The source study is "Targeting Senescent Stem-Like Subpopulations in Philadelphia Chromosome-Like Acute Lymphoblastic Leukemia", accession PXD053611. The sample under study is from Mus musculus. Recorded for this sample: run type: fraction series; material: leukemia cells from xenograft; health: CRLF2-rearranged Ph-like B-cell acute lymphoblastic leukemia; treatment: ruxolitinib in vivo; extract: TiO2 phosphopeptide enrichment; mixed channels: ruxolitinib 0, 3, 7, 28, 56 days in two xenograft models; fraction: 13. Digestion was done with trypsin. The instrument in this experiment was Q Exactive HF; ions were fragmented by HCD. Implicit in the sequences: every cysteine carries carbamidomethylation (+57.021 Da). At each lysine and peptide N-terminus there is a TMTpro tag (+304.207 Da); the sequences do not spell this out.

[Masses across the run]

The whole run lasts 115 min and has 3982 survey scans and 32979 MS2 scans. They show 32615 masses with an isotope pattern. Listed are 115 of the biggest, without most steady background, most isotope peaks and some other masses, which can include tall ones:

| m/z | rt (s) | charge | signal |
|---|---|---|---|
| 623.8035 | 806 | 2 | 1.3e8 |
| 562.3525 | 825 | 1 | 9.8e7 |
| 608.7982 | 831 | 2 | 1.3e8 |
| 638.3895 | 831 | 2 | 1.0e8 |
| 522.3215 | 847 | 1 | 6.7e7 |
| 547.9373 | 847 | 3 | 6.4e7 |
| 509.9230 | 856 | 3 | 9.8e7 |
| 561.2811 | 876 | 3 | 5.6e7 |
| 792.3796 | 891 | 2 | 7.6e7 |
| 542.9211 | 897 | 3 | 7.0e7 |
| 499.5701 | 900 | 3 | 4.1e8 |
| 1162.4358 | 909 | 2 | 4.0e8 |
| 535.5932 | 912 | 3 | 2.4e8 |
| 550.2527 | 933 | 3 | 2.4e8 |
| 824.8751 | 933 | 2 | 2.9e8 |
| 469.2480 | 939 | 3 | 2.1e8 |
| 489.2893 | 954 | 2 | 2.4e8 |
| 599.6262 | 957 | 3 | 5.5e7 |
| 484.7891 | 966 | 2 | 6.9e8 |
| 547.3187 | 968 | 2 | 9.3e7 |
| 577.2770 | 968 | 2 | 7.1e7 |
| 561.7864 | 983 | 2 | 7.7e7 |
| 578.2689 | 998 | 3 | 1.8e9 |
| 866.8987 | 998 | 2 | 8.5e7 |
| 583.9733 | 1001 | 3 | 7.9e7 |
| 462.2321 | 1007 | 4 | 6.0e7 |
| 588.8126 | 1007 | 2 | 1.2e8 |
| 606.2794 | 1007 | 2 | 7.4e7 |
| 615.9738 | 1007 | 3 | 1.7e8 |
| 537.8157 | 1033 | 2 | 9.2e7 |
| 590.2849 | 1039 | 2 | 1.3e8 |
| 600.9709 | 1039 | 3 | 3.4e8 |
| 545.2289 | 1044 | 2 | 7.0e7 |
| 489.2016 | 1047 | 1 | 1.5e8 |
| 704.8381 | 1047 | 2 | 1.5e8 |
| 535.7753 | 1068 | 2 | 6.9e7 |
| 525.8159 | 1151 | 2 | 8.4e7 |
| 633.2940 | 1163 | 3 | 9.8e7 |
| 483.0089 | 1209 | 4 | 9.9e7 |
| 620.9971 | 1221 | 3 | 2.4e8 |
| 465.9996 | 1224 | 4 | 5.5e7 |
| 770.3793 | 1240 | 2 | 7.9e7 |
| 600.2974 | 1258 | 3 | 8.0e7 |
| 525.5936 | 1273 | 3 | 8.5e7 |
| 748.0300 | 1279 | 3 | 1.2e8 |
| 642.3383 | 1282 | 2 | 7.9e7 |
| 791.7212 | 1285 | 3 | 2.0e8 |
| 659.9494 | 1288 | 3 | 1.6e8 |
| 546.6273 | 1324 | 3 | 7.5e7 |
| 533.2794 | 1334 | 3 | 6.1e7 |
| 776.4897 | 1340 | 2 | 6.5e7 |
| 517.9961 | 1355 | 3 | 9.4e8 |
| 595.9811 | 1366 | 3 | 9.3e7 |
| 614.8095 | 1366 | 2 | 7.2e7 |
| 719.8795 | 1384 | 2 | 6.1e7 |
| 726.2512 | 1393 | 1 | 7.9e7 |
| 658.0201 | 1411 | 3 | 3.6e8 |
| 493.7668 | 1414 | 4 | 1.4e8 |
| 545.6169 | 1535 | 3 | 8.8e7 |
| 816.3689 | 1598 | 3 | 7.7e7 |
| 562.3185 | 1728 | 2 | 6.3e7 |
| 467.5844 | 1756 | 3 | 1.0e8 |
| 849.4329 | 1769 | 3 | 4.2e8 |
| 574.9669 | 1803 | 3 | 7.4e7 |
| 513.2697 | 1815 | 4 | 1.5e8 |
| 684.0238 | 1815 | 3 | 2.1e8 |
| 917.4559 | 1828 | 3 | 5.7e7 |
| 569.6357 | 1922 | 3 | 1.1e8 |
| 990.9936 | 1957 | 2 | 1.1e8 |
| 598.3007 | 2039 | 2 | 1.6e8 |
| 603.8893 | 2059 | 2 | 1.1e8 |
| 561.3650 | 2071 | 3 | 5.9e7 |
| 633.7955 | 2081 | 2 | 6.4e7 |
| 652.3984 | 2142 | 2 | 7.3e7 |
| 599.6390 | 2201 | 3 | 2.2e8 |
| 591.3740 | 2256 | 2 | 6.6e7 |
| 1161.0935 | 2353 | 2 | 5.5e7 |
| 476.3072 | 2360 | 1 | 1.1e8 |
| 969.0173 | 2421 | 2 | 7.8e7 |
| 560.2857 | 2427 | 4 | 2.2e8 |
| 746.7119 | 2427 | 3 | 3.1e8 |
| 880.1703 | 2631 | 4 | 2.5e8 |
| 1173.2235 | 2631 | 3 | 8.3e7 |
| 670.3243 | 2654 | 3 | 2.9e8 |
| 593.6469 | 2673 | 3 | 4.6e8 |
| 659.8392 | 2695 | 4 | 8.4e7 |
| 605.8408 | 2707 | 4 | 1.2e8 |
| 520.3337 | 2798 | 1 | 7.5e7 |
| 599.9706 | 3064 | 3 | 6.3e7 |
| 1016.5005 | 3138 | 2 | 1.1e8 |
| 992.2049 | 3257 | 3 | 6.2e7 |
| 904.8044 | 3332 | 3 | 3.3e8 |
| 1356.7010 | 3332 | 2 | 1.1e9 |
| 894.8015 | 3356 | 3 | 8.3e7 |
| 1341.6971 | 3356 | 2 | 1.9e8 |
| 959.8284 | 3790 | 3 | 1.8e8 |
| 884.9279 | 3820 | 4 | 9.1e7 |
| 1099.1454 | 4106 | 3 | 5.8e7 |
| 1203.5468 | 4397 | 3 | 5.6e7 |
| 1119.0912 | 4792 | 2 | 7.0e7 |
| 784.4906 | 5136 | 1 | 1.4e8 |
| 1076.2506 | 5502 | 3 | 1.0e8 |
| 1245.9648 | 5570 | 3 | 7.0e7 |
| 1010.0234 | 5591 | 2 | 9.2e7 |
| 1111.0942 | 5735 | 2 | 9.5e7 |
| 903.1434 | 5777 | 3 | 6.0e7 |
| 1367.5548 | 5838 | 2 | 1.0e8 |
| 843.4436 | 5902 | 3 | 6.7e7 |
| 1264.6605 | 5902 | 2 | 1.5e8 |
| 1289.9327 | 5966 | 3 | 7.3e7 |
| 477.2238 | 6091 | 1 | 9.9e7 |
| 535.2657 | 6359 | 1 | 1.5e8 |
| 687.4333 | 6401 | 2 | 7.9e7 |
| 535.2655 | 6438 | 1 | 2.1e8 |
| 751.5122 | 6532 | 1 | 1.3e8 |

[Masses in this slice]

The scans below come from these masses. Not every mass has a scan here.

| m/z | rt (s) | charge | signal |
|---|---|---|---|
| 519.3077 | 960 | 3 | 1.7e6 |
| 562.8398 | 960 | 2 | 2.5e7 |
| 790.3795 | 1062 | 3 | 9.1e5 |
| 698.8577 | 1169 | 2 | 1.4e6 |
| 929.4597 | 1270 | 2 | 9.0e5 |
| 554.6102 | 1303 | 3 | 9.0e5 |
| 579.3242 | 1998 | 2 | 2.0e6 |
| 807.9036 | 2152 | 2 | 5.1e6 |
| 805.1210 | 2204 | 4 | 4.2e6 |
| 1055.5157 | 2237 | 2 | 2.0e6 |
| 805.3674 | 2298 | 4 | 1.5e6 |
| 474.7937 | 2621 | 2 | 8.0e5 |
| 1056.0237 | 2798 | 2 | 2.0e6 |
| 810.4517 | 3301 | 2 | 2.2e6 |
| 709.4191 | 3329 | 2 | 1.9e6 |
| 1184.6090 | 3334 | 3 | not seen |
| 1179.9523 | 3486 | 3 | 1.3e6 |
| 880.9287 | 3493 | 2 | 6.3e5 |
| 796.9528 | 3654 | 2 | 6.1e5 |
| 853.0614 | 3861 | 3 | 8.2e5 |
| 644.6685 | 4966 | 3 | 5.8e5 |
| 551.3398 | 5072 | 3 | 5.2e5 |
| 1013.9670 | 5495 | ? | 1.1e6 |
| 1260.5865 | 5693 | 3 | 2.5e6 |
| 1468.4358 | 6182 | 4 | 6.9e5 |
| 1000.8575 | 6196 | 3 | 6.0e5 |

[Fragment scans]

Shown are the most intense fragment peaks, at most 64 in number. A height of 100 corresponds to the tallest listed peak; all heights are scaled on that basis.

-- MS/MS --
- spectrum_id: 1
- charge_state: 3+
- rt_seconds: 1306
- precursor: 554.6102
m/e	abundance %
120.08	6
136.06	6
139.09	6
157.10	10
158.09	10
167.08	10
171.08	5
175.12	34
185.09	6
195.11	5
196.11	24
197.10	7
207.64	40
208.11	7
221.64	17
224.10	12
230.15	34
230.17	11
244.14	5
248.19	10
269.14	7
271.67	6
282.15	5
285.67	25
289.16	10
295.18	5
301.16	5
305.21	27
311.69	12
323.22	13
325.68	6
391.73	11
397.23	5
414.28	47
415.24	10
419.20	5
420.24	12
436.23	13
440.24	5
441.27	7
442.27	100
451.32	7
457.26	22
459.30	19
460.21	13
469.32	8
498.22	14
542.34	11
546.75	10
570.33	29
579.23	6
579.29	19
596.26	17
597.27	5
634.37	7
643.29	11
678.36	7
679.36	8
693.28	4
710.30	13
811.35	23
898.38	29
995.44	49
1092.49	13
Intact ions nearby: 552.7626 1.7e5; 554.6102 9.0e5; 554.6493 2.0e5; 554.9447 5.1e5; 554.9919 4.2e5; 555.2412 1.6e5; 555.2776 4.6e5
Explained peaks: {"y1 +R": 175.12, "y3 +GG": 289.16, "y4 +F": 436.23, "y5 +C": 596.26, "y6 +N": 710.30, "y7 +T": 811.35, "y8 +S": 898.38, "y9 +P": 995.44, "y9 2+": 498.22, "y10 +P": 1092.49, "y10 2+": 546.75, "b1 +H": 442.27, "b1 2+": 221.64, "b2 +Q": 570.33, "b2 2+": 285.67, "y1-NH3": 158.09, "y4-NH3": 419.20, "y5-NH3": 579.23, "y6-NH3": 693.28, "b3-NH3 2+": 325.68, "a1": 414.28, "a2": 542.34, "int. PS-CO": 157.10, "int. PS-H2O": 167.08, "int. PS": 185.09, "int. PP": 195.11, "int. PPS": 282.15, "immonium F": 120.08, "tag ion": 305.21}
Matches:
1) HQPPSTNCFGGR [99%]

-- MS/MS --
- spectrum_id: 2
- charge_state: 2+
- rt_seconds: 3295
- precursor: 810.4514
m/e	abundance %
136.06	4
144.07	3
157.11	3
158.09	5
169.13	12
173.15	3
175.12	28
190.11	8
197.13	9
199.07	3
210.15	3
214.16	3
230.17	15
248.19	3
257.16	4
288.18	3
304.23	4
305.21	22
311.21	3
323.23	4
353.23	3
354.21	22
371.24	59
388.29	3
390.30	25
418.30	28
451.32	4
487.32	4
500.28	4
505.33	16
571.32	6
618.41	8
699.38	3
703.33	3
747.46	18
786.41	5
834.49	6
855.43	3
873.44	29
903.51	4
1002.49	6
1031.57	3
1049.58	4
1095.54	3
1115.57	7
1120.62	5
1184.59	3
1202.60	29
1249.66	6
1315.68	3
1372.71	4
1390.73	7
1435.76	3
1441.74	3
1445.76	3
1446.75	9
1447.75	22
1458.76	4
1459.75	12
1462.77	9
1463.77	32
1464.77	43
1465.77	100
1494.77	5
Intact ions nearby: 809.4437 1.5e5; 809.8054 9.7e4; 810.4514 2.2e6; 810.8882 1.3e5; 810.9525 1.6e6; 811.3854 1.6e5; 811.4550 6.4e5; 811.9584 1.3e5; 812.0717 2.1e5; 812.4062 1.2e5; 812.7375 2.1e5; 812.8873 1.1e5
Explained peaks: {"y1 +R": 175.12, "y3 +PV": 371.24, "y4 +E": 500.28, "y5 +A": 571.32, "y6 +Q": 699.38, "y7 +S": 786.41, "y8 +S": 873.44, "y9 +E": 1002.49, "y10 +L": 1115.57, "y11 +S": 1202.60, "b1 +I": 418.30, "b2 +S": 505.33, "b3 +L": 618.41, "b4 +E": 747.46, "b5 +S": 834.49, "b7 +SQ": 1049.58, "b8 +A": 1120.62, "b9 +E": 1249.66, "y1-H2O": 157.11, "y1-NH3": 158.09, "y2-NH3": 257.16, "y3-H2O": 353.23, "y3-NH3": 354.21, "y8-H2O": 855.43, "y11-H2O": 1184.59, "b2-H2O": 487.32, "b6-H2O": 903.51, "b7-H2O": 1031.57, "a1": 390.30, "int. PV-CO": 169.13, "int. PV": 197.13, "tag ion": 305.21}
Matches:
1) ISLESSQAEPVR [99%]

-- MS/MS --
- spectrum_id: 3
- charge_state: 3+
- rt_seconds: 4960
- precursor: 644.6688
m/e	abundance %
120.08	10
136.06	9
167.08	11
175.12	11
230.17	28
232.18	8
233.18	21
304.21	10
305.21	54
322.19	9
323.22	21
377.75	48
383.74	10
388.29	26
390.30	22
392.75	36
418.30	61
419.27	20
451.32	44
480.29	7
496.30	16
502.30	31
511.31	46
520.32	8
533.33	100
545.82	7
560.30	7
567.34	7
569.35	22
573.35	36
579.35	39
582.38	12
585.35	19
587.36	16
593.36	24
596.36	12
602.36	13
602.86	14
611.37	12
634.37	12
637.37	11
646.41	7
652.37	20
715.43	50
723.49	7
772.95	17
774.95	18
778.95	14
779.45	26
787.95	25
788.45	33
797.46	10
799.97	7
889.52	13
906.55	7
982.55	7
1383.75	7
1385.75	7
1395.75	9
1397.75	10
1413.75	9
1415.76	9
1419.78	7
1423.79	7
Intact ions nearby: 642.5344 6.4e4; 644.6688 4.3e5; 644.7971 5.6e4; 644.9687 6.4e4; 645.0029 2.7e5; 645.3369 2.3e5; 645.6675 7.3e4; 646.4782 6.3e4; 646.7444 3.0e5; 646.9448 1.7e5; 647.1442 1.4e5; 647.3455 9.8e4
Explained peaks: {"y1 +K": 451.32, "y2 2+ +R": 304.21, "y3 2+ +F": 377.75, "y6 2+ +PST(ph)": 560.30, "b1 +I": 418.30, "b2 +D": 533.33, "b3 +I": 646.41, "y4-H3PO4 2+": 419.27, "y6-H3PO4 2+": 511.31, "b4-H3PO4": 715.43, "a1": 390.30, "immonium F": 120.08, "tag ion": 305.21}
Matches:
1) IDIS(ph)PST(ph)FRK [95%]
2) IDIS(ph)PS(ph)TFRK [5%]

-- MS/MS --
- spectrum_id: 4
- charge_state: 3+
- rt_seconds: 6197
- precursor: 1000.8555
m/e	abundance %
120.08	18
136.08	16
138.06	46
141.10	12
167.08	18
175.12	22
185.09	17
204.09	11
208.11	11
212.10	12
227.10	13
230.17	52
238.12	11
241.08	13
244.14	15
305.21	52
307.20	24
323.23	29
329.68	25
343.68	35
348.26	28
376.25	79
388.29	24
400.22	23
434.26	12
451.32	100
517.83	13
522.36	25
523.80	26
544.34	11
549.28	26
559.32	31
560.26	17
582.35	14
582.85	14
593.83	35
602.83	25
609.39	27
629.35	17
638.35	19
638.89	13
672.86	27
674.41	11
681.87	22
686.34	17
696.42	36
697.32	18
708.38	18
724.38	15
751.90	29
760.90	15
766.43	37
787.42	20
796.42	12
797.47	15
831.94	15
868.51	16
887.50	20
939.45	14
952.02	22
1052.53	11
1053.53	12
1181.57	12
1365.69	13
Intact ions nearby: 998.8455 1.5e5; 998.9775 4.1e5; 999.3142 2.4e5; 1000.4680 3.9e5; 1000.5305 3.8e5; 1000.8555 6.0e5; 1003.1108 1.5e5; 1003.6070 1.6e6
Explained peaks: {"y1 +K": 451.32, "y2 +A": 522.36, "y3 +S": 609.39, "y4 +S": 696.42, "y5 +T": 797.47, "y6 +A": 868.51, "b1 +A": 376.25, "b4 2+ +PKE": 517.83, "b5 2+ +E": 582.35, "b6 2+ +L": 638.89, "b7 2+ +A": 674.41, "b9-H3PO4 2+": 766.43, "b11-H3PO4 2+": 887.50, "b12-H3PO4 2+": 952.02, "a1": 348.26, "tag ion": 305.21, "b5 2+ isotope": 582.85}
Matches:
1) APKEELAS(ph)DLEEMATSSAK via the M+1 peak [99%]

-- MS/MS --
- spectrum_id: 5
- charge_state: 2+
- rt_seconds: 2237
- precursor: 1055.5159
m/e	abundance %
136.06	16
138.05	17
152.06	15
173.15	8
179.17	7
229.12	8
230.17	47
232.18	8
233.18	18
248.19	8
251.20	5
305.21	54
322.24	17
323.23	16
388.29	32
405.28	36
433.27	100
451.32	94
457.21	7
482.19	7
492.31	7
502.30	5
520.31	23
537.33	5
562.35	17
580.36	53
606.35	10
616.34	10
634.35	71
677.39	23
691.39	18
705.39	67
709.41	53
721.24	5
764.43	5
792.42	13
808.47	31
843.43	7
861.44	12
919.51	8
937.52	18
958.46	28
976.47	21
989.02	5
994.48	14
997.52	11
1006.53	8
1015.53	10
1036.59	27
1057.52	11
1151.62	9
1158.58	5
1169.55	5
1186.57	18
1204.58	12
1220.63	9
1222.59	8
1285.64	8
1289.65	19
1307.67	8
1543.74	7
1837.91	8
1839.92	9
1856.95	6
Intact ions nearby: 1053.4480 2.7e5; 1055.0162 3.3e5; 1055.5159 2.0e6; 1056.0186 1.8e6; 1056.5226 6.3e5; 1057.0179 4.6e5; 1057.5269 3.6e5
Explained peaks: {"y1 +K": 451.32, "y2 +E": 580.36, "y3 +E": 709.41, "y4 +V": 808.47, "y5 +E": 937.52, "y6 +V": 1036.59, "y7 +D": 1151.62, "b1 +Q": 433.27, "b2 +S": 520.31, "b3 +N": 634.35, "b4 +A": 705.39, "b5 +S": 792.42, "y2-H2O": 562.35, "y3-H2O": 691.39, "y5-H2O": 919.51, "y8-H3PO4": 1220.63, "y9-H3PO4": 1307.67, "b2-H2O": 502.30, "b3-H2O": 616.34, "b6-H3PO4": 861.44, "b7-H3PO4": 976.47, "b9-H3PO4": 1204.58, "a1": 405.28, "a2": 492.31, "a3": 606.35, "a4": 677.39, "a5": 764.43, "parent-H3PO4 2+": 1006.53, "int. VE": 229.12, "tag ion": 305.21}
Matches:
1) QSNASS(ph)DVEVEEK [99%]

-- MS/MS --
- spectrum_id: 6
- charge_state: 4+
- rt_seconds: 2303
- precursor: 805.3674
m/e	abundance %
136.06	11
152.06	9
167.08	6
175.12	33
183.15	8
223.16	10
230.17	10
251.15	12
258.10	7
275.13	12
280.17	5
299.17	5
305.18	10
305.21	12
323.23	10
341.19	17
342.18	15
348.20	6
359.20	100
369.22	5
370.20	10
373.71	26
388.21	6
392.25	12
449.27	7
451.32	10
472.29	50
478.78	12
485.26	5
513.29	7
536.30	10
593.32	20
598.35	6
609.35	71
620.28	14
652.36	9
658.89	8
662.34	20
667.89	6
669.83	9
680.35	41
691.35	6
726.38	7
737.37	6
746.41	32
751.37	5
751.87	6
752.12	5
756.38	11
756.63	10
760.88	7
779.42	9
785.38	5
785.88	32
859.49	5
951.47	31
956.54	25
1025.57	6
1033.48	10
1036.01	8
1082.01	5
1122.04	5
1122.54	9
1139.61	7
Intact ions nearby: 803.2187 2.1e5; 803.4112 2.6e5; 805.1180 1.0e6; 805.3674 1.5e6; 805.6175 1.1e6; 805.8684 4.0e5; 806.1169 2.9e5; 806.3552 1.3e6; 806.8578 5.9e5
Explained peaks: {"y1 +R": 175.12, "y3 +PS": 359.20, "y4 +I": 472.29, "y5 +H": 609.35, "y5 2+": 305.18, "y6 +H": 746.41, "y6 2+": 373.71, "y7 +I": 859.49, "y8 +P": 956.54, "y8 2+": 478.78, "b1 +S": 392.25, "b2 +G": 449.27, "b3 +S": 536.30, "b4 +G": 593.32, "b5 +S": 680.35, "b6 +V": 779.42, "y3-H2O": 341.19, "y3-NH3": 342.18, "y9-H3PO4": 1025.57, "y9-H3PO4 2+": 513.29, "y10-H3PO4": 1139.61, "y13-H3PO4 2+": 726.38, "b5-H2O": 662.34, "b14-H3PO4 2+": 785.38, "a5": 652.36, "int. IH-CO": 223.16, "int. IH": 251.15, "int. HH": 275.13, "int. PIH": 348.20, "int. IHH": 388.21, "int. PIHH": 485.26, "int. PIHHI": 598.35, "tag ion": 305.21, "b14-H3PO4 2+ isotope": 785.88}
Matches:
1) SGSGSVGNGSSRYS(ph)PSQNS(ph)PIHHIPSR via the M+2 peak [55%]
2) SGSGSVGNGSS(ph)RYSPSQNS(ph)PIHHIPSR via the M+2 peak [15%]
3) SGSGSVGNGS(ph)SRYSPSQNS(ph)PIHHIPSR via the M+2 peak [15%]

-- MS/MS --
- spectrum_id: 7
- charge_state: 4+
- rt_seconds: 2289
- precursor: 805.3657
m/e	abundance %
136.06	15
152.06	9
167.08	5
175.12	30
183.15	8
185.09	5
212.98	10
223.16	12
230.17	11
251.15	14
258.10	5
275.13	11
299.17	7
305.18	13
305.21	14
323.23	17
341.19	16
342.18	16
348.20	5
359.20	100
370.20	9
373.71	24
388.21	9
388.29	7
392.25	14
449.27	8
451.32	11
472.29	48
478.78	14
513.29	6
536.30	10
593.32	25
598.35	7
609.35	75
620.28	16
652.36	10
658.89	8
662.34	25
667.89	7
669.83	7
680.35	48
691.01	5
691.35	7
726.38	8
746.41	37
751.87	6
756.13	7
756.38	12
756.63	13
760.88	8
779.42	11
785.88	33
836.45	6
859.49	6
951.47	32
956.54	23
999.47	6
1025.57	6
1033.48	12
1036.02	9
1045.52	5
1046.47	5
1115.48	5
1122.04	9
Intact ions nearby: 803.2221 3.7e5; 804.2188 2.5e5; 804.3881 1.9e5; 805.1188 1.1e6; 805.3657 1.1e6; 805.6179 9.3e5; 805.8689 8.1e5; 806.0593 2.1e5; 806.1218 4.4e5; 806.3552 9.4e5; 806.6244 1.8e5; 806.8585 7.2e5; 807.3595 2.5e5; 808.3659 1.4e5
Explained peaks: {"y1 +R": 175.12, "y3 +PS": 359.20, "y4 +I": 472.29, "y5 +H": 609.35, "y5 2+": 305.18, "y6 +H": 746.41, "y6 2+": 373.71, "y7 +I": 859.49, "y8 +P": 956.54, "y8 2+": 478.78, "b1 +S": 392.25, "b2 +G": 449.27, "b3 +S": 536.30, "b4 +G": 593.32, "b5 +S": 680.35, "b6 +V": 779.42, "b7 +G": 836.45, "b8 +N(deam)": 951.47, "y3-H2O": 341.19, "y3-NH3": 342.18, "y9-H3PO4": 1025.57, "y9-H3PO4 2+": 513.29, "y13-H3PO4 2+": 726.38, "b5-H2O": 662.34, "b14-H3PO4 2+": 785.88, "a5": 652.36, "int. SP-H2O": 167.08, "int. SP": 185.09, "int. IH-CO": 223.16, "int. IH": 251.15, "int. HH": 275.13, "int. PIH": 348.20, "int. IHH": 388.21, "int. PIHHI": 598.35, "tag ion": 305.21}
Matches:
1) SGSGSVGN(deam)GS(ph)SRYSPSQNS(ph)PIHHIPSR via the M+1 peak [90%]

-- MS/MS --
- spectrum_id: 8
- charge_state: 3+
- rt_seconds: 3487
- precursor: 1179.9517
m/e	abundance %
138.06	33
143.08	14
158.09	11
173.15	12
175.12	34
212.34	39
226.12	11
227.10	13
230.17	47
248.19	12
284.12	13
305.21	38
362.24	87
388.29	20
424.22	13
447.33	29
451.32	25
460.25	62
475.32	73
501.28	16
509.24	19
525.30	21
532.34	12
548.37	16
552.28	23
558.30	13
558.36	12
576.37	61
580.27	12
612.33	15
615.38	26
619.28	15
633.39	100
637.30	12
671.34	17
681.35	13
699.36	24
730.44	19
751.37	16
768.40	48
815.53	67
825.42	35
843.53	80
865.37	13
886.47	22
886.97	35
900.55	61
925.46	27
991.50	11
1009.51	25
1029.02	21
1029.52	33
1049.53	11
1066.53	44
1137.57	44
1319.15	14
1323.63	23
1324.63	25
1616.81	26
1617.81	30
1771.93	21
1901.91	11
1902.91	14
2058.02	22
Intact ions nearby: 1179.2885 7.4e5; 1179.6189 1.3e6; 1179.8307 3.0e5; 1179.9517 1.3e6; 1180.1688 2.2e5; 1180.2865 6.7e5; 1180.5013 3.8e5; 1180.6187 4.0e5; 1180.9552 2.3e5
Explained peaks: {"y1 +R": 175.12, "y5": 501.28, "y6 +G": 558.30, "b1 +G": 362.24, "b2 +L": 475.32, "b3 +T": 576.37, "b4 +G": 633.39, "b5 +P": 730.44, "b6 +I": 843.53, "b7 +G": 900.55, "y1-NH3": 158.09, "y13-H3PO4 2+": 552.28, "b3-H2O": 558.36, "b4-H2O": 615.38, "a2": 447.33, "a3": 548.37, "a6": 815.53, "int. GPA": 226.12, "tag ion": 305.21}
Matches:
1) GLTGPIGPPGPAGAPGDKGEAGPS(ph)GPPGPTGAR via the M+2 peak [90%]

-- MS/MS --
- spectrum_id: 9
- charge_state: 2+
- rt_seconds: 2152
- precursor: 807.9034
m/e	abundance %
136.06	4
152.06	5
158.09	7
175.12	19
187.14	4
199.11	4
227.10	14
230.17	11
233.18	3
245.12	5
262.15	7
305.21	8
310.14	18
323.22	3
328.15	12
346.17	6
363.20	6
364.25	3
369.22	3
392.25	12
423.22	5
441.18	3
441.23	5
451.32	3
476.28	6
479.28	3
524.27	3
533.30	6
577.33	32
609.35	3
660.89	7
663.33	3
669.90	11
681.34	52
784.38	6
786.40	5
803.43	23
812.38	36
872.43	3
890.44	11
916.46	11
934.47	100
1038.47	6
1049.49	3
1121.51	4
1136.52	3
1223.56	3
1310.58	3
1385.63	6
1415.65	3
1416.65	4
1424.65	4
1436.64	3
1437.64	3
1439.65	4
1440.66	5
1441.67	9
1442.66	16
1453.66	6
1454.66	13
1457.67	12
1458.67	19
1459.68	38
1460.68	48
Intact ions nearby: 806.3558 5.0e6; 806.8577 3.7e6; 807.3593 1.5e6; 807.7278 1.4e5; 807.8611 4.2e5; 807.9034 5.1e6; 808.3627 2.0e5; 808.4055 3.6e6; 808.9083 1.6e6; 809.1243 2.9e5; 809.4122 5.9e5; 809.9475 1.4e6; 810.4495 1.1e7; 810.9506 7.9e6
Explained peaks: {"y1 +R": 175.12, "y2 +S": 262.15, "y3 +T": 363.20, "y4 +I": 476.28, "y5 +T": 577.33, "y7 +PE": 803.43, "y8 +M": 934.47, "y9 +D": 1049.49, "y10 +S": 1136.52, "y11 +S": 1223.56, "b1 +S": 392.25, "b2 +S": 479.28, "b4 +SD": 681.34, "b5 +M": 812.38, "b7 +PE": 1038.47, "y1-NH3": 158.09, "y2-NH3": 245.12, "y3-NH3": 346.17, "y7-NH3": 786.40, "y8-H2O": 916.46, "b4-H2O": 663.33, "b8-H2O": 1121.51, "a1": 364.25, "a5": 784.38, "int. PE-CO": 199.11, "int. PE": 227.10, "int. PET-H2O": 310.14, "int. PET": 328.15, "int. PETI": 441.23, "tag ion": 305.21}
Matches:
1) SSSDMPETITSR [99%]

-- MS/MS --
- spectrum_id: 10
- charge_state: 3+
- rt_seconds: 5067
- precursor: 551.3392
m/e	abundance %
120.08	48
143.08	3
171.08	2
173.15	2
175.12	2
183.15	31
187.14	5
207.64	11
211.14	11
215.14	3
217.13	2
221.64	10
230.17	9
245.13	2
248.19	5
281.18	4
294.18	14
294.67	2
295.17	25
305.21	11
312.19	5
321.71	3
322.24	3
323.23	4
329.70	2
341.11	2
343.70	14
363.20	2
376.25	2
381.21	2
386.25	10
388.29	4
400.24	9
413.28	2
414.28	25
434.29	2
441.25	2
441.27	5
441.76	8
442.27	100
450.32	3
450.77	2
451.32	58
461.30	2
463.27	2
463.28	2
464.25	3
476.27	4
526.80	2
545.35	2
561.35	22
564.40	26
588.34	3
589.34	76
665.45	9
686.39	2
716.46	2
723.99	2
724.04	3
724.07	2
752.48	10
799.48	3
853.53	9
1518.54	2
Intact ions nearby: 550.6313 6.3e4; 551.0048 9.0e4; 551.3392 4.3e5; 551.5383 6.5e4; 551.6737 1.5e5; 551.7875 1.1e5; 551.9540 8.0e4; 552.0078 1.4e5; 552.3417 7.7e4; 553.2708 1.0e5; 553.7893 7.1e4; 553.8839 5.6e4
Explained peaks: {"y1 +K": 451.32, "y2 +L": 564.40, "y3 +T": 665.45, "y4 +S": 752.48, "y5 +T": 853.53, "b1 +H": 442.27, "b1 2+": 221.64, "b2 +F": 589.34, "b2 2+": 295.17, "b3 +P": 686.39, "b3 2+": 343.70, "b4 +L": 799.48, "b4 2+": 400.24, "b5 2+ +T": 450.77, "y1-NH3": 434.29, "b5-H2O 2+": 441.76, "a1": 414.28, "a2": 561.35, "int. PL-CO": 183.15, "int. LT-CO": 187.14, "int. PL": 211.14, "int. LT": 215.14, "int. FP-CO": 217.13, "int. FP": 245.13, "int. PLT-H2O": 294.18, "int. PLT": 312.19, "immonium F": 120.08, "tag ion": 305.21}
Matches:
1) HFPLTSTLK [99%]

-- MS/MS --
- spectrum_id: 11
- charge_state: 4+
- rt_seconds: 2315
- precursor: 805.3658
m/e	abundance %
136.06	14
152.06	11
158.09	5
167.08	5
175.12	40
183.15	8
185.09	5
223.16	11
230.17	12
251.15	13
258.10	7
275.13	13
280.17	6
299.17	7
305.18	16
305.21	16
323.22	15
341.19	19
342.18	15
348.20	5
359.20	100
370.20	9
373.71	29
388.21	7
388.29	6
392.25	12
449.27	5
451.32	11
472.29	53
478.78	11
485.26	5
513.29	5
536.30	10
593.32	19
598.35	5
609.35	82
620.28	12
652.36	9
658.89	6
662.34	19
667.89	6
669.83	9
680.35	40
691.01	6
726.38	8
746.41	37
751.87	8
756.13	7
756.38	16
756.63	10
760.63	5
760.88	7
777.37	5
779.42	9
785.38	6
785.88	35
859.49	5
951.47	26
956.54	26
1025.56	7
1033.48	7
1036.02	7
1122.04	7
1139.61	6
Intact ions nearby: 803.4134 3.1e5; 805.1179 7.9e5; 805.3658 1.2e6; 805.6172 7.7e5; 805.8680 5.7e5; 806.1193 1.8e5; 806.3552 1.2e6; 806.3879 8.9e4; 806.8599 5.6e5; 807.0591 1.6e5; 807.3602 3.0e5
Explained peaks: {"y1 +R": 175.12, "y3 +PS": 359.20, "y4 +I": 472.29, "y5 +H": 609.35, "y5 2+": 305.18, "y6 +H": 746.41, "y6 2+": 373.71, "y7 +I": 859.49, "y8 +P": 956.54, "y8 2+": 478.78, "b1 +S": 392.25, "b2 +G": 449.27, "b3 +S": 536.30, "b4 +G": 593.32, "b5 +S": 680.35, "b6 +V": 779.42, "b8 +GN(deam)": 951.47, "b12 2+": 669.83, "y1-NH3": 158.09, "y3-H2O": 341.19, "y3-NH3": 342.18, "y9-H3PO4": 1025.56, "y9-H3PO4 2+": 513.29, "y10-H3PO4": 1139.61, "y13-H3PO4 2+": 726.38, "b5-H2O": 662.34, "a5": 652.36, "int. SP-H2O": 167.08, "int. SP": 185.09, "int. IH-CO": 223.16, "int. IH": 251.15, "int. HH": 275.13, "int. PIH": 348.20, "int. IHH": 388.21, "int. PIHH": 485.26, "int. PIHHI": 598.35, "tag ion": 305.21}
Matches:
1) SGSGSVGN(deam)GSSRY(ph)SPSQNS(ph)PIHHIPSR via the M+1 peak [90%]

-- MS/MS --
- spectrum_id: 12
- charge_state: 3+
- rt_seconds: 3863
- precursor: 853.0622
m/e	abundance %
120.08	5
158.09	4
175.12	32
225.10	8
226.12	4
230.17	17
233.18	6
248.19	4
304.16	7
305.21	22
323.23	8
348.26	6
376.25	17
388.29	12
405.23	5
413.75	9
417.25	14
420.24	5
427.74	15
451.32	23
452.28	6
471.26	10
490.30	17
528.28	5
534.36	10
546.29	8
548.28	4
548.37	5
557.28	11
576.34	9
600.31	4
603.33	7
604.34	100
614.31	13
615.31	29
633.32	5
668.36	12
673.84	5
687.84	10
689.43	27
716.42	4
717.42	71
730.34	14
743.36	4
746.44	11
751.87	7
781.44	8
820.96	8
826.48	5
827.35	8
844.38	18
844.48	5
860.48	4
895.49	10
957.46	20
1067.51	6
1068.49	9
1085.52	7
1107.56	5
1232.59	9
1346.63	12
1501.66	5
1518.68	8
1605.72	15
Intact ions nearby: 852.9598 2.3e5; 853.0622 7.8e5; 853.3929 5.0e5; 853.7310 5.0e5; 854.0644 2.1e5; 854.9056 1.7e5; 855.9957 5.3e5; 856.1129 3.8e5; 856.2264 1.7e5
Explained peaks: {"y1 +R": 175.12, "y2 +E": 304.16, "y3 +I": 417.25, "y4 +E": 546.29, "b1 +A": 376.25, "b2 +N": 490.30, "b3 +N": 604.34, "b4 +L": 717.42, "b5 2+ +H": 427.74, "b6 2+ +S": 471.26, "b8 2+ +GD": 557.28, "b9 2+ +N": 614.31, "b10 2+ +F": 687.84, "b11 2+ +Q": 751.87, "y1-NH3": 158.09, "y4-H2O": 528.28, "y5-H3PO4": 615.31, "y6-H3PO4": 730.34, "y7-H3PO4": 844.38, "y8-H3PO4": 957.46, "y9-H3PO4": 1085.52, "y10-H3PO4": 1232.59, "y11-H3PO4": 1346.63, "y13-H3PO4": 1518.68, "y14-H3PO4": 1605.72, "b8-H2O 2+": 548.28, "b11-NH3 2+": 743.36, "a1": 348.26, "a3": 576.34, "a4": 689.43, "int. HS": 225.10, "immonium F": 120.08, "tag ion": 305.21}
Matches:
1) ANNLHSGDNFQLNDS(ph)EIER [99%]

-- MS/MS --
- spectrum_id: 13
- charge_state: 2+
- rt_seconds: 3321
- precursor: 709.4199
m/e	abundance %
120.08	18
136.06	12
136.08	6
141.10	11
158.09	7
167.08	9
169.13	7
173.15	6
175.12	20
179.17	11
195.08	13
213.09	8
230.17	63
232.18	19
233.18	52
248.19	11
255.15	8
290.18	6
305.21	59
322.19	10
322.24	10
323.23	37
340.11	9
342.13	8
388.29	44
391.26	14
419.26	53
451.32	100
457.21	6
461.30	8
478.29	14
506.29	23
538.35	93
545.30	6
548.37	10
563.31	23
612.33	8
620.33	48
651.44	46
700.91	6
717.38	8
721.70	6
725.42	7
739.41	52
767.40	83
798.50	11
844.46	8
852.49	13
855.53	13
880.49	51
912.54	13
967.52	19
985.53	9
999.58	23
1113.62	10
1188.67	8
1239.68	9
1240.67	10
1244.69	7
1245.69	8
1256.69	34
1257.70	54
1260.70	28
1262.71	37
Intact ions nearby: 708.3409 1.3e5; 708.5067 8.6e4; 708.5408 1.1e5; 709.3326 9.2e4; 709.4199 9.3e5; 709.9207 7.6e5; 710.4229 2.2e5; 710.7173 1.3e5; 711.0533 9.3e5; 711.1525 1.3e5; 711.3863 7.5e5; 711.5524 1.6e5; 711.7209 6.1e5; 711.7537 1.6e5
Explained peaks: {"y1 +K": 451.32, "y2 +S": 538.35, "y3 +L": 651.44, "y4 +F": 798.50, "y5 +G": 855.53, "y6 +G": 912.54, "y7 +S": 999.58, "b1 +N": 419.26, "b2 +S": 506.29, "b3 +G": 563.31, "b4 +G": 620.33, "b5 +F": 767.40, "b6 +L": 880.49, "b7 +S": 967.52, "b3-H2O": 545.30, "a1": 391.26, "a2": 478.29, "a5": 739.41, "a6": 852.49, "parent-NH3 2+": 700.91, "immonium F": 120.08, "tag ion": 305.21}
Matches:
1) NSGGFLSK [99%]

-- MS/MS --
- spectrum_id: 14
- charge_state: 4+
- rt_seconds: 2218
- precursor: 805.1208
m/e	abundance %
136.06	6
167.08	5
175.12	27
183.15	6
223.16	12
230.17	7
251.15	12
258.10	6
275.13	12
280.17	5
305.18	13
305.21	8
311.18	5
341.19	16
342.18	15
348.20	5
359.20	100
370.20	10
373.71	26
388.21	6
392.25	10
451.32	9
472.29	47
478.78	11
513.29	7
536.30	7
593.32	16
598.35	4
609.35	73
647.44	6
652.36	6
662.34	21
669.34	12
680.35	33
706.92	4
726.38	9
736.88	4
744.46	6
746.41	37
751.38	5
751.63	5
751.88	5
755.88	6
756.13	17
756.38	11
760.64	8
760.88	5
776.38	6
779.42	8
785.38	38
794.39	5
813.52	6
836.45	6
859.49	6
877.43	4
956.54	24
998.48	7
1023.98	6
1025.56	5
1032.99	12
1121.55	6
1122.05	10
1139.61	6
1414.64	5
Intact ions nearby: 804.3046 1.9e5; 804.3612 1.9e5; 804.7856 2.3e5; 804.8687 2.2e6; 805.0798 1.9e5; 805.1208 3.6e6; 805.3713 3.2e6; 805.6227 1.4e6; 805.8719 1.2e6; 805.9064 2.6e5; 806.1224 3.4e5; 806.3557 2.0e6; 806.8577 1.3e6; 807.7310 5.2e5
Explained peaks: {"y1 +R": 175.12, "y3 +PS": 359.20, "y4 +I": 472.29, "y5 +H": 609.35, "y5 2+": 305.18, "y6 +H": 746.41, "y6 2+": 373.71, "y7 +I": 859.49, "y8 +P": 956.54, "y8 2+": 478.78, "b1 +S": 392.25, "b3 +GS": 536.30, "b4 +G": 593.32, "b5 +S": 680.35, "b6 +V": 779.42, "b7 +G": 836.45, "b12 2+": 669.34, "y3-H2O": 341.19, "y3-NH3": 342.18, "y9-H3PO4": 1025.56, "y9-H3PO4 2+": 513.29, "y10-H3PO4": 1139.61, "y13-H3PO4 2+": 726.38, "b5-H2O": 662.34, "b14-H3PO4 2+": 785.38, "b16-H3PO4 2+": 877.43, "b18-H3PO4 2+": 998.48, "a5": 652.36, "int. IH-CO": 223.16, "int. IH": 251.15, "int. HH": 275.13, "int. PIH": 348.20, "int. IHH": 388.21, "int. PIHHI": 598.35, "tag ion": 305.21}
Matches:
1) SGSGSVGNGSSRYS(ph)PSQNS(ph)PIHHIPSR via the M+1 peak [95%]

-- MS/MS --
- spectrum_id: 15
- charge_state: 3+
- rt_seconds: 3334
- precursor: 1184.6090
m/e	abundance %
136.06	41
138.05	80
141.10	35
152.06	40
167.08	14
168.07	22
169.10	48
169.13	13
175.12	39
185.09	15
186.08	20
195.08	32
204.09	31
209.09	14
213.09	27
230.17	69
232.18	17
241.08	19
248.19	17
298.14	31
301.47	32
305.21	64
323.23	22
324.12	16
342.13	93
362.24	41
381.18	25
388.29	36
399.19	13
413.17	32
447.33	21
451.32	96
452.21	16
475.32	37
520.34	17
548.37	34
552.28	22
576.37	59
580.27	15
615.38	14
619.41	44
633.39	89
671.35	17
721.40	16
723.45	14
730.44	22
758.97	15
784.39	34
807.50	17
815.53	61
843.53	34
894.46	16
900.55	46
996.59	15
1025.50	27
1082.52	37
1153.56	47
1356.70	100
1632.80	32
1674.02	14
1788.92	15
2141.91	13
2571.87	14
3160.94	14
Explained peaks: none
Matches: none found

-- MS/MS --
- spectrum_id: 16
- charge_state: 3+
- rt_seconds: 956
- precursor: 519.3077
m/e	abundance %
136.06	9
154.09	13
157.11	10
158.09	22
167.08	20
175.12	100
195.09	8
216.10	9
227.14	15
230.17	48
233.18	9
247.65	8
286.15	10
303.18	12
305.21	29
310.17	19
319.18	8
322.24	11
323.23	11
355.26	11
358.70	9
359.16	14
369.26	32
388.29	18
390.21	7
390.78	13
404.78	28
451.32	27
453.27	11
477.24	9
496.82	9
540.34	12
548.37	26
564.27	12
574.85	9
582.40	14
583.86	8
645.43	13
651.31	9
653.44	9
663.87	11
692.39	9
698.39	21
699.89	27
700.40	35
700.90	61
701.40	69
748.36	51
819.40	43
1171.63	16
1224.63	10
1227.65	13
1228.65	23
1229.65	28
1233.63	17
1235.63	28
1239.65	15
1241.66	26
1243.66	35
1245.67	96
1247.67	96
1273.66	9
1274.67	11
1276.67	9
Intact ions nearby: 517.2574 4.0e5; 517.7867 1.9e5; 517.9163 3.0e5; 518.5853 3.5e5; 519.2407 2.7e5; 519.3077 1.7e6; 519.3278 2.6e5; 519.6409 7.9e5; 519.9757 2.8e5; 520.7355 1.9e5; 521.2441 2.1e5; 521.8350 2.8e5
Explained peaks: {"y1 +R": 175.12, "y2 +Q": 303.18, "y3 +S": 390.21, "y4 +S": 477.24, "y5 +S": 564.27, "y6 +S": 651.31, "y7 +P": 748.36, "y8 +A": 819.40, "b1 2+ +K": 369.26, "b2 2+ +A": 404.78, "b4 2+ +PS": 496.82, "b5 2+ +S": 540.34, "b6 2+ +S": 583.86, "y1-H2O": 157.11, "y1-NH3": 158.09, "y2-NH3": 286.15, "b6-H2O 2+": 574.85, "tag ion": 305.21}
Matches:
1) KAPSSSSQR [99%]

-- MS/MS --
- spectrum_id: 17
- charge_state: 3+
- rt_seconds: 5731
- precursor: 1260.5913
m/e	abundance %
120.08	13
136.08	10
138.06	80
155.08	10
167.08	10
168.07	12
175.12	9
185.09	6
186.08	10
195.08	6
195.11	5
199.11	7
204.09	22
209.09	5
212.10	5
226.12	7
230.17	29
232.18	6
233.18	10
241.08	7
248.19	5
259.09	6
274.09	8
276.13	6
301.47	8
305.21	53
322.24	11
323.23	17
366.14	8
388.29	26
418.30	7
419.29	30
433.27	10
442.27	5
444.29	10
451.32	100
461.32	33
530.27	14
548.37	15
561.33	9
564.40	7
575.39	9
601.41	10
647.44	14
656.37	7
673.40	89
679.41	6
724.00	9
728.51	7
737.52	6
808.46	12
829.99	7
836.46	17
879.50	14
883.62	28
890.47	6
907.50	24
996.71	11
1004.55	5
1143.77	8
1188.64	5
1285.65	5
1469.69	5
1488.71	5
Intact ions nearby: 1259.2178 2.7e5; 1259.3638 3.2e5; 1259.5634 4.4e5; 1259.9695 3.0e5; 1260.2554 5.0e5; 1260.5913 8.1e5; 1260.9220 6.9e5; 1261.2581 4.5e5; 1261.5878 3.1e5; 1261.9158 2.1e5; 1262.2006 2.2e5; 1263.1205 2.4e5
Explained peaks: {"y1 +K": 451.32, "y2 +K": 883.62, "y3 +I": 996.71, "y4 +F": 1143.77, "b1 +R": 461.32, "b3 +PD": 673.40, "b4 +Y": 836.46, "b5 +A": 907.50, "b6 +P": 1004.55, "y8-H2O 2+": 829.99, "b3-NH3": 656.37, "b5-NH3": 890.47, "a4": 808.46, "a5": 879.50, "immonium F": 120.08, "immonium Y": 136.08, "tag ion": 305.21}
Matches:
1) RPDYAPM(ox)ES(ph)S(ph)DEEDEEFQFIKK via the M+1 peak [85%]

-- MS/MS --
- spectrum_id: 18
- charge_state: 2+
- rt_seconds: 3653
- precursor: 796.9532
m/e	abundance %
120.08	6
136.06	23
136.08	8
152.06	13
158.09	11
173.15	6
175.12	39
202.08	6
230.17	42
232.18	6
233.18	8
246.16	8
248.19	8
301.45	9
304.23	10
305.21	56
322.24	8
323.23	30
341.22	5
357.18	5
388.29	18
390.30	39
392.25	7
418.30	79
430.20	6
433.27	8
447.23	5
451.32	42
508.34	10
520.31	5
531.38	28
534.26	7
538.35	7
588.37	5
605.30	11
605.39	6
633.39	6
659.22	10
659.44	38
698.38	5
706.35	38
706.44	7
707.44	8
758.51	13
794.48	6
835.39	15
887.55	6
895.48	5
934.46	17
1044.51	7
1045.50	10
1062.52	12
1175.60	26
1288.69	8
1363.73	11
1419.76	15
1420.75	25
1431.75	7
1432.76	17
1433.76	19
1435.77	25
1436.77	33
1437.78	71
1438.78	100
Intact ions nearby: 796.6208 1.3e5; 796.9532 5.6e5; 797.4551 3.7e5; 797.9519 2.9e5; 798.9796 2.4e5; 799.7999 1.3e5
Explained peaks: {"y1 +R": 175.12, "y2 +A": 246.16, "y4 +NS": 447.23, "y5 +S": 534.26, "y6 +A": 605.30, "y7 +T": 706.35, "y8 +E": 835.39, "y9 +V": 934.46, "y10 +Q": 1062.52, "y11 +L": 1175.60, "b1 +L": 418.30, "b2 +L": 531.38, "b3 +Q": 659.44, "b4 +V": 758.51, "b5 +E": 887.55, "y1-NH3": 158.09, "y4-NH3": 430.20, "y10-H2O": 1044.51, "y10-NH3": 1045.50, "a1": 390.30, "int. LQV": 341.22, "int. QVE": 357.18, "tag ion": 305.21}
Matches:
1) LLQVETASNSAR [99%]

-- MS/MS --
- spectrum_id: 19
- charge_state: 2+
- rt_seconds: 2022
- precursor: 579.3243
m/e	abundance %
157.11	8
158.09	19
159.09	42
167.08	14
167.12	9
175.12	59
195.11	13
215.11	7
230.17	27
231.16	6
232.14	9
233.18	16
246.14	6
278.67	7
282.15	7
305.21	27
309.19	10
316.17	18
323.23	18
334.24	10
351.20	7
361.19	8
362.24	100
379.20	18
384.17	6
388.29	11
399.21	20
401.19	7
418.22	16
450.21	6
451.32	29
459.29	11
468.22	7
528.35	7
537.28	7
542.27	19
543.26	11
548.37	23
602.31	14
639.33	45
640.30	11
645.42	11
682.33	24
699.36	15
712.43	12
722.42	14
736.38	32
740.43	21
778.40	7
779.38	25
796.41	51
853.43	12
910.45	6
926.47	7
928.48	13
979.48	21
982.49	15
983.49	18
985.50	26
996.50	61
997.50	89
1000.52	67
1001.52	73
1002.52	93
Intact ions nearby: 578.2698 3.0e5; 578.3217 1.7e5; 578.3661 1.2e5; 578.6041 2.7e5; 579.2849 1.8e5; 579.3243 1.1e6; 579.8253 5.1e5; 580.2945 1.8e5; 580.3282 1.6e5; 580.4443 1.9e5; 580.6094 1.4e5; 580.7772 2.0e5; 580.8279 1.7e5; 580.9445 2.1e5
Explained peaks: {"y1 +R": 175.12, "y2 +G": 232.14, "y3 +W": 418.22, "y5 +PS": 602.31, "y6 +P": 699.36, "y7 +P": 796.41, "b1 +G": 362.24, "b2 +P": 459.29, "b5 +PPS": 740.43, "y1-H2O": 157.11, "y1-NH3": 158.09, "y2-NH3": 215.11, "y3-NH3": 401.19, "y6-NH3": 682.33, "y7-H2O": 778.40, "y7-NH3": 779.38, "b5-H2O": 722.42, "a1": 334.24, "a3": 528.35, "a5": 712.43, "int. PPS": 282.15, "int. PPPS": 379.20, "int. PPSW": 468.22, "immonium W": 159.09, "tag ion": 305.21}
Matches:
1) GPPPSWGR [99%]

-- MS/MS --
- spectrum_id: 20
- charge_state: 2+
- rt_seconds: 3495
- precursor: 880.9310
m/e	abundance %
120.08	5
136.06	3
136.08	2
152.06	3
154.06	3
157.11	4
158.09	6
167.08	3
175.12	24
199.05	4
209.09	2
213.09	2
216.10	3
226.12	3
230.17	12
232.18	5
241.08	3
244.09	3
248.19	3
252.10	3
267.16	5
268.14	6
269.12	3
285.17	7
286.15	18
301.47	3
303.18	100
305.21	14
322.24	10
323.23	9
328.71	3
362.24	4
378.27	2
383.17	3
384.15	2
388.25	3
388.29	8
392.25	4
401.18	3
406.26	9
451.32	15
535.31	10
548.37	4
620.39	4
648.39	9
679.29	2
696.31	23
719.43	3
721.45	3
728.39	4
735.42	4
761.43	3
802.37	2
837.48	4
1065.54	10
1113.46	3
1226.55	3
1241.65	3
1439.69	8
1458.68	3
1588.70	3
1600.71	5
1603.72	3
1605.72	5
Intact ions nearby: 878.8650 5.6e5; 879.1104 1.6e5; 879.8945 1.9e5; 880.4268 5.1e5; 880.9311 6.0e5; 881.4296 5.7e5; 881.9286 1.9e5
Explained peaks: {"y1 +R": 175.12, "y2 +Q": 303.18, "y5 +MFD": 696.31, "y9": 1113.46, "y10 +L": 1226.55, "b1 +T": 406.26, "b2 +E": 535.31, "b3 +L": 648.39, "b4 +S": 735.42, "b7 +QSD": 1065.54, "b10 +MFD": 1458.68, "y1-H2O": 157.11, "y1-NH3": 158.09, "y2-H2O": 285.17, "y2-NH3": 286.15, "y3-NH3": 401.18, "y5-NH3": 679.29, "a1": 378.27, "a3": 620.39, "int. SQ": 216.10, "int. DQ": 244.09, "immonium F": 120.08, "tag ion": 305.21}
Matches:
1) TELSQSDMFDQR [99%]

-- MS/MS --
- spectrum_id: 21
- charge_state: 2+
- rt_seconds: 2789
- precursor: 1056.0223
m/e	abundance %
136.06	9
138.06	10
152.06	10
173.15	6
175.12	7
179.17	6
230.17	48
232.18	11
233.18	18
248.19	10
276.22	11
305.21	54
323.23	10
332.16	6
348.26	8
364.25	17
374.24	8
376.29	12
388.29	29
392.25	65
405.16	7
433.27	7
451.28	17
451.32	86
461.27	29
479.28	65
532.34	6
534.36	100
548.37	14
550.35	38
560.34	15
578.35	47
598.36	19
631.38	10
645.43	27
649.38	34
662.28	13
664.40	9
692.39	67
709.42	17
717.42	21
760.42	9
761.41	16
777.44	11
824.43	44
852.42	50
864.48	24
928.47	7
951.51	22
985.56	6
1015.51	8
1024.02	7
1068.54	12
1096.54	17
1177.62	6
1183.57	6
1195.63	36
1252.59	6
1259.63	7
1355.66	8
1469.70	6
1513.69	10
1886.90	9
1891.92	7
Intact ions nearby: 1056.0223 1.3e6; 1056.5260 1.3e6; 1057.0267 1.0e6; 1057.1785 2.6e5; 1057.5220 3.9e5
Explained peaks: {"y1 +K": 451.32, "y2 +M(ox)": 598.36, "y5 +SQD": 928.47, "y6 +S": 1015.51, "y8 +PF": 1259.63, "b1 +S": 392.25, "b2 +S": 479.28, "b3 +V": 578.35, "b4 +N": 692.39, "b5 +C": 852.42, "b7 +PF": 1096.54, "b8 +S": 1183.57, "b11 +SQD": 1513.69, "y2-CH4SO": 534.36, "y3-CH4SO": 649.38, "y4-CH4SO": 777.44, "y5-CH4SO": 864.48, "y6-CH4SO": 951.51, "y8-CH4SO": 1195.63, "y9-CH4SO": 1355.66, "y10-CH4SO": 1469.70, "b2-H2O": 461.27, "b3-H2O": 560.34, "b9-H2O": 1252.59, "a1": 364.25, "a2": 451.28, "a3": 550.35, "a4": 664.40, "a5": 824.43, "a7": 1068.54, "parent-CH4SO 2+": 1024.02, "int. PFS": 332.16, "int. CPF": 405.16, "int. PFSSQD": 662.28, "tag ion": 305.21}
Matches:
1) SSVNCPFSSQDM(ox)K [99%]

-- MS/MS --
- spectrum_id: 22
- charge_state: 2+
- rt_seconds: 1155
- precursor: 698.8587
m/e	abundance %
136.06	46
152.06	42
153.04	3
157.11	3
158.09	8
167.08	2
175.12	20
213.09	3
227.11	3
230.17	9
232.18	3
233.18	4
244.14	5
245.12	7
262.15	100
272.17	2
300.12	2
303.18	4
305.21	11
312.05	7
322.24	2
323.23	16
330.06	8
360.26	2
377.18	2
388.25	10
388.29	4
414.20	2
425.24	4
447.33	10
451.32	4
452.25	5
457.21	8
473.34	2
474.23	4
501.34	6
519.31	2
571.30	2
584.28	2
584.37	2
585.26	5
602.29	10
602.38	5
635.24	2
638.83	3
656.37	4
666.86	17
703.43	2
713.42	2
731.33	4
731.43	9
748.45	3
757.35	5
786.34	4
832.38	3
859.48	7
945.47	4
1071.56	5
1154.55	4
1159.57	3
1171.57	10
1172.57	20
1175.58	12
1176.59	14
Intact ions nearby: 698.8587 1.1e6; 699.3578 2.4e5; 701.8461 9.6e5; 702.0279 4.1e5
Explained peaks: {"y1 +R": 175.12, "y2 +S": 262.15, "y3 +D": 377.18, "y4 +P": 474.23, "y5 +Q": 602.29, "y6 +E": 731.33, "y7 +T": 832.38, "y8 +I": 945.47, "b1 +M(ox)": 452.25, "y1-H2O": 157.11, "y1-NH3": 158.09, "y2-H2O": 244.14, "y2-NH3": 245.12, "y4-NH3": 457.21, "y5-H2O": 584.28, "y5-NH3": 585.26, "b2-CH4SO": 501.34, "b3-CH4SO": 602.38, "b4-CH4SO": 731.43, "b5-CH4SO": 859.48, "b7-CH4SO": 1071.56, "parent-CH4SO 2+": 666.86, "int. PDS": 300.12, "tag ion": 305.21}
Matches:
1) M(ox)ITEQPDSR [99%]

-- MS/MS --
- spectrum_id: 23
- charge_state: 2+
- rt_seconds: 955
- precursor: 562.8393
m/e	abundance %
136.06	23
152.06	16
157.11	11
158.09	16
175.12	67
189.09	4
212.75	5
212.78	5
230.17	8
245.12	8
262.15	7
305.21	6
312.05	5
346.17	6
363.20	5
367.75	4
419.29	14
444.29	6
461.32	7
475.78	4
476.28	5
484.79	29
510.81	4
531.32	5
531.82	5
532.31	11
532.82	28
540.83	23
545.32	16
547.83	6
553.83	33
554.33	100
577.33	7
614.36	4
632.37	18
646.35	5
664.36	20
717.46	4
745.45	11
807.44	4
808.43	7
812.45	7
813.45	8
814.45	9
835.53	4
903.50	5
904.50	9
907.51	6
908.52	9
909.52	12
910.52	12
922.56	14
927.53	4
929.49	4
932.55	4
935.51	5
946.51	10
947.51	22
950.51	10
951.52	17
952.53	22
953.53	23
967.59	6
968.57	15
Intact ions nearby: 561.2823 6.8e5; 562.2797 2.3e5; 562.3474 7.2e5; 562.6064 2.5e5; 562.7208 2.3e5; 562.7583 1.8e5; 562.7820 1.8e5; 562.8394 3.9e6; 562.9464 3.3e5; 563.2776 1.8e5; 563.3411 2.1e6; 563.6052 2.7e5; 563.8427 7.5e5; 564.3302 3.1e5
Explained peaks: {"y1 +R": 175.12, "y2 +S": 262.15, "y3 +T": 363.20, "y4 +I": 476.28, "y5 +T": 577.33, "y6 +S": 664.36, "b1 +R": 461.32, "b6 2+": 475.78, "y1-H2O": 157.11, "y1-NH3": 158.09, "y2-NH3": 245.12, "y3-NH3": 346.17, "y6-H2O": 646.35, "b2-NH3": 531.32, "b3-NH3": 632.37, "b4-NH3": 745.45, "b6-H2O": 932.55, "parent-H2O 2+": 553.83, "parent-NH3 2+": 554.33, "int. ST": 189.09, "tag ion": 305.21}
Matches:
1) RSTITSR [98%]

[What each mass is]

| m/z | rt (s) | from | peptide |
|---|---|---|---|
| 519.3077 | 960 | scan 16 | KAPSSSSQR |
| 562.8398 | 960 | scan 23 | RSTITSR |
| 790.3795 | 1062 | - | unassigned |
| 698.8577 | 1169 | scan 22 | M(ox)ITEQPDSR |
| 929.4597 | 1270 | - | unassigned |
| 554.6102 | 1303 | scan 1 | HQPPSTNCFGGR |
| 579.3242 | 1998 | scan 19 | GPPPSWGR |
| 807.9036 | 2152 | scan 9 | SSSDMPETITSR |
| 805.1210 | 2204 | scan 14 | SGSGSVGNGSSRYS(ph)PSQNS(ph)PIHHIPSR via the M+1 peak |
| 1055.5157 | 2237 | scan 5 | QSNASS(ph)DVEVEEK |
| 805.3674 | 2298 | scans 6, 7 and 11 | SGSGSVGN(deam)GS(ph)SRYSPSQNS(ph)PIHHIPSR via the M+1 peak |
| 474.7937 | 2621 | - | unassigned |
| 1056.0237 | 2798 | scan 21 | SSVNCPFSSQDM(ox)K |
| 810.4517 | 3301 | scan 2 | ISLESSQAEPVR |
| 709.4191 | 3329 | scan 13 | NSGGFLSK |
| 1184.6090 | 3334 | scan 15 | unassigned |
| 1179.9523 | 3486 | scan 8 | GLTGPIGPPGPAGAPGDKGEAGPS(ph)GPPGPTGAR via the M+2 peak |
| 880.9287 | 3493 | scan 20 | TELSQSDMFDQR |
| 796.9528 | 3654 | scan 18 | LLQVETASNSAR |
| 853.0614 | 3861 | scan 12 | ANNLHSGDNFQLNDS(ph)EIER |
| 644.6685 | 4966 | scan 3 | IDIS(ph)PST(ph)FRK (site uncertain) |
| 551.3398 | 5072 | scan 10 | HFPLTSTLK |
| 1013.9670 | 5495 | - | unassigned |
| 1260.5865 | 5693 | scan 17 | RPDYAPM(ox)ES(ph)S(ph)DEEDEEFQFIKK via the M+1 peak |
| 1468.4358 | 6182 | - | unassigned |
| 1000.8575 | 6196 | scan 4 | APKEELAS(ph)DLEEMATSSAK via the M+1 peak |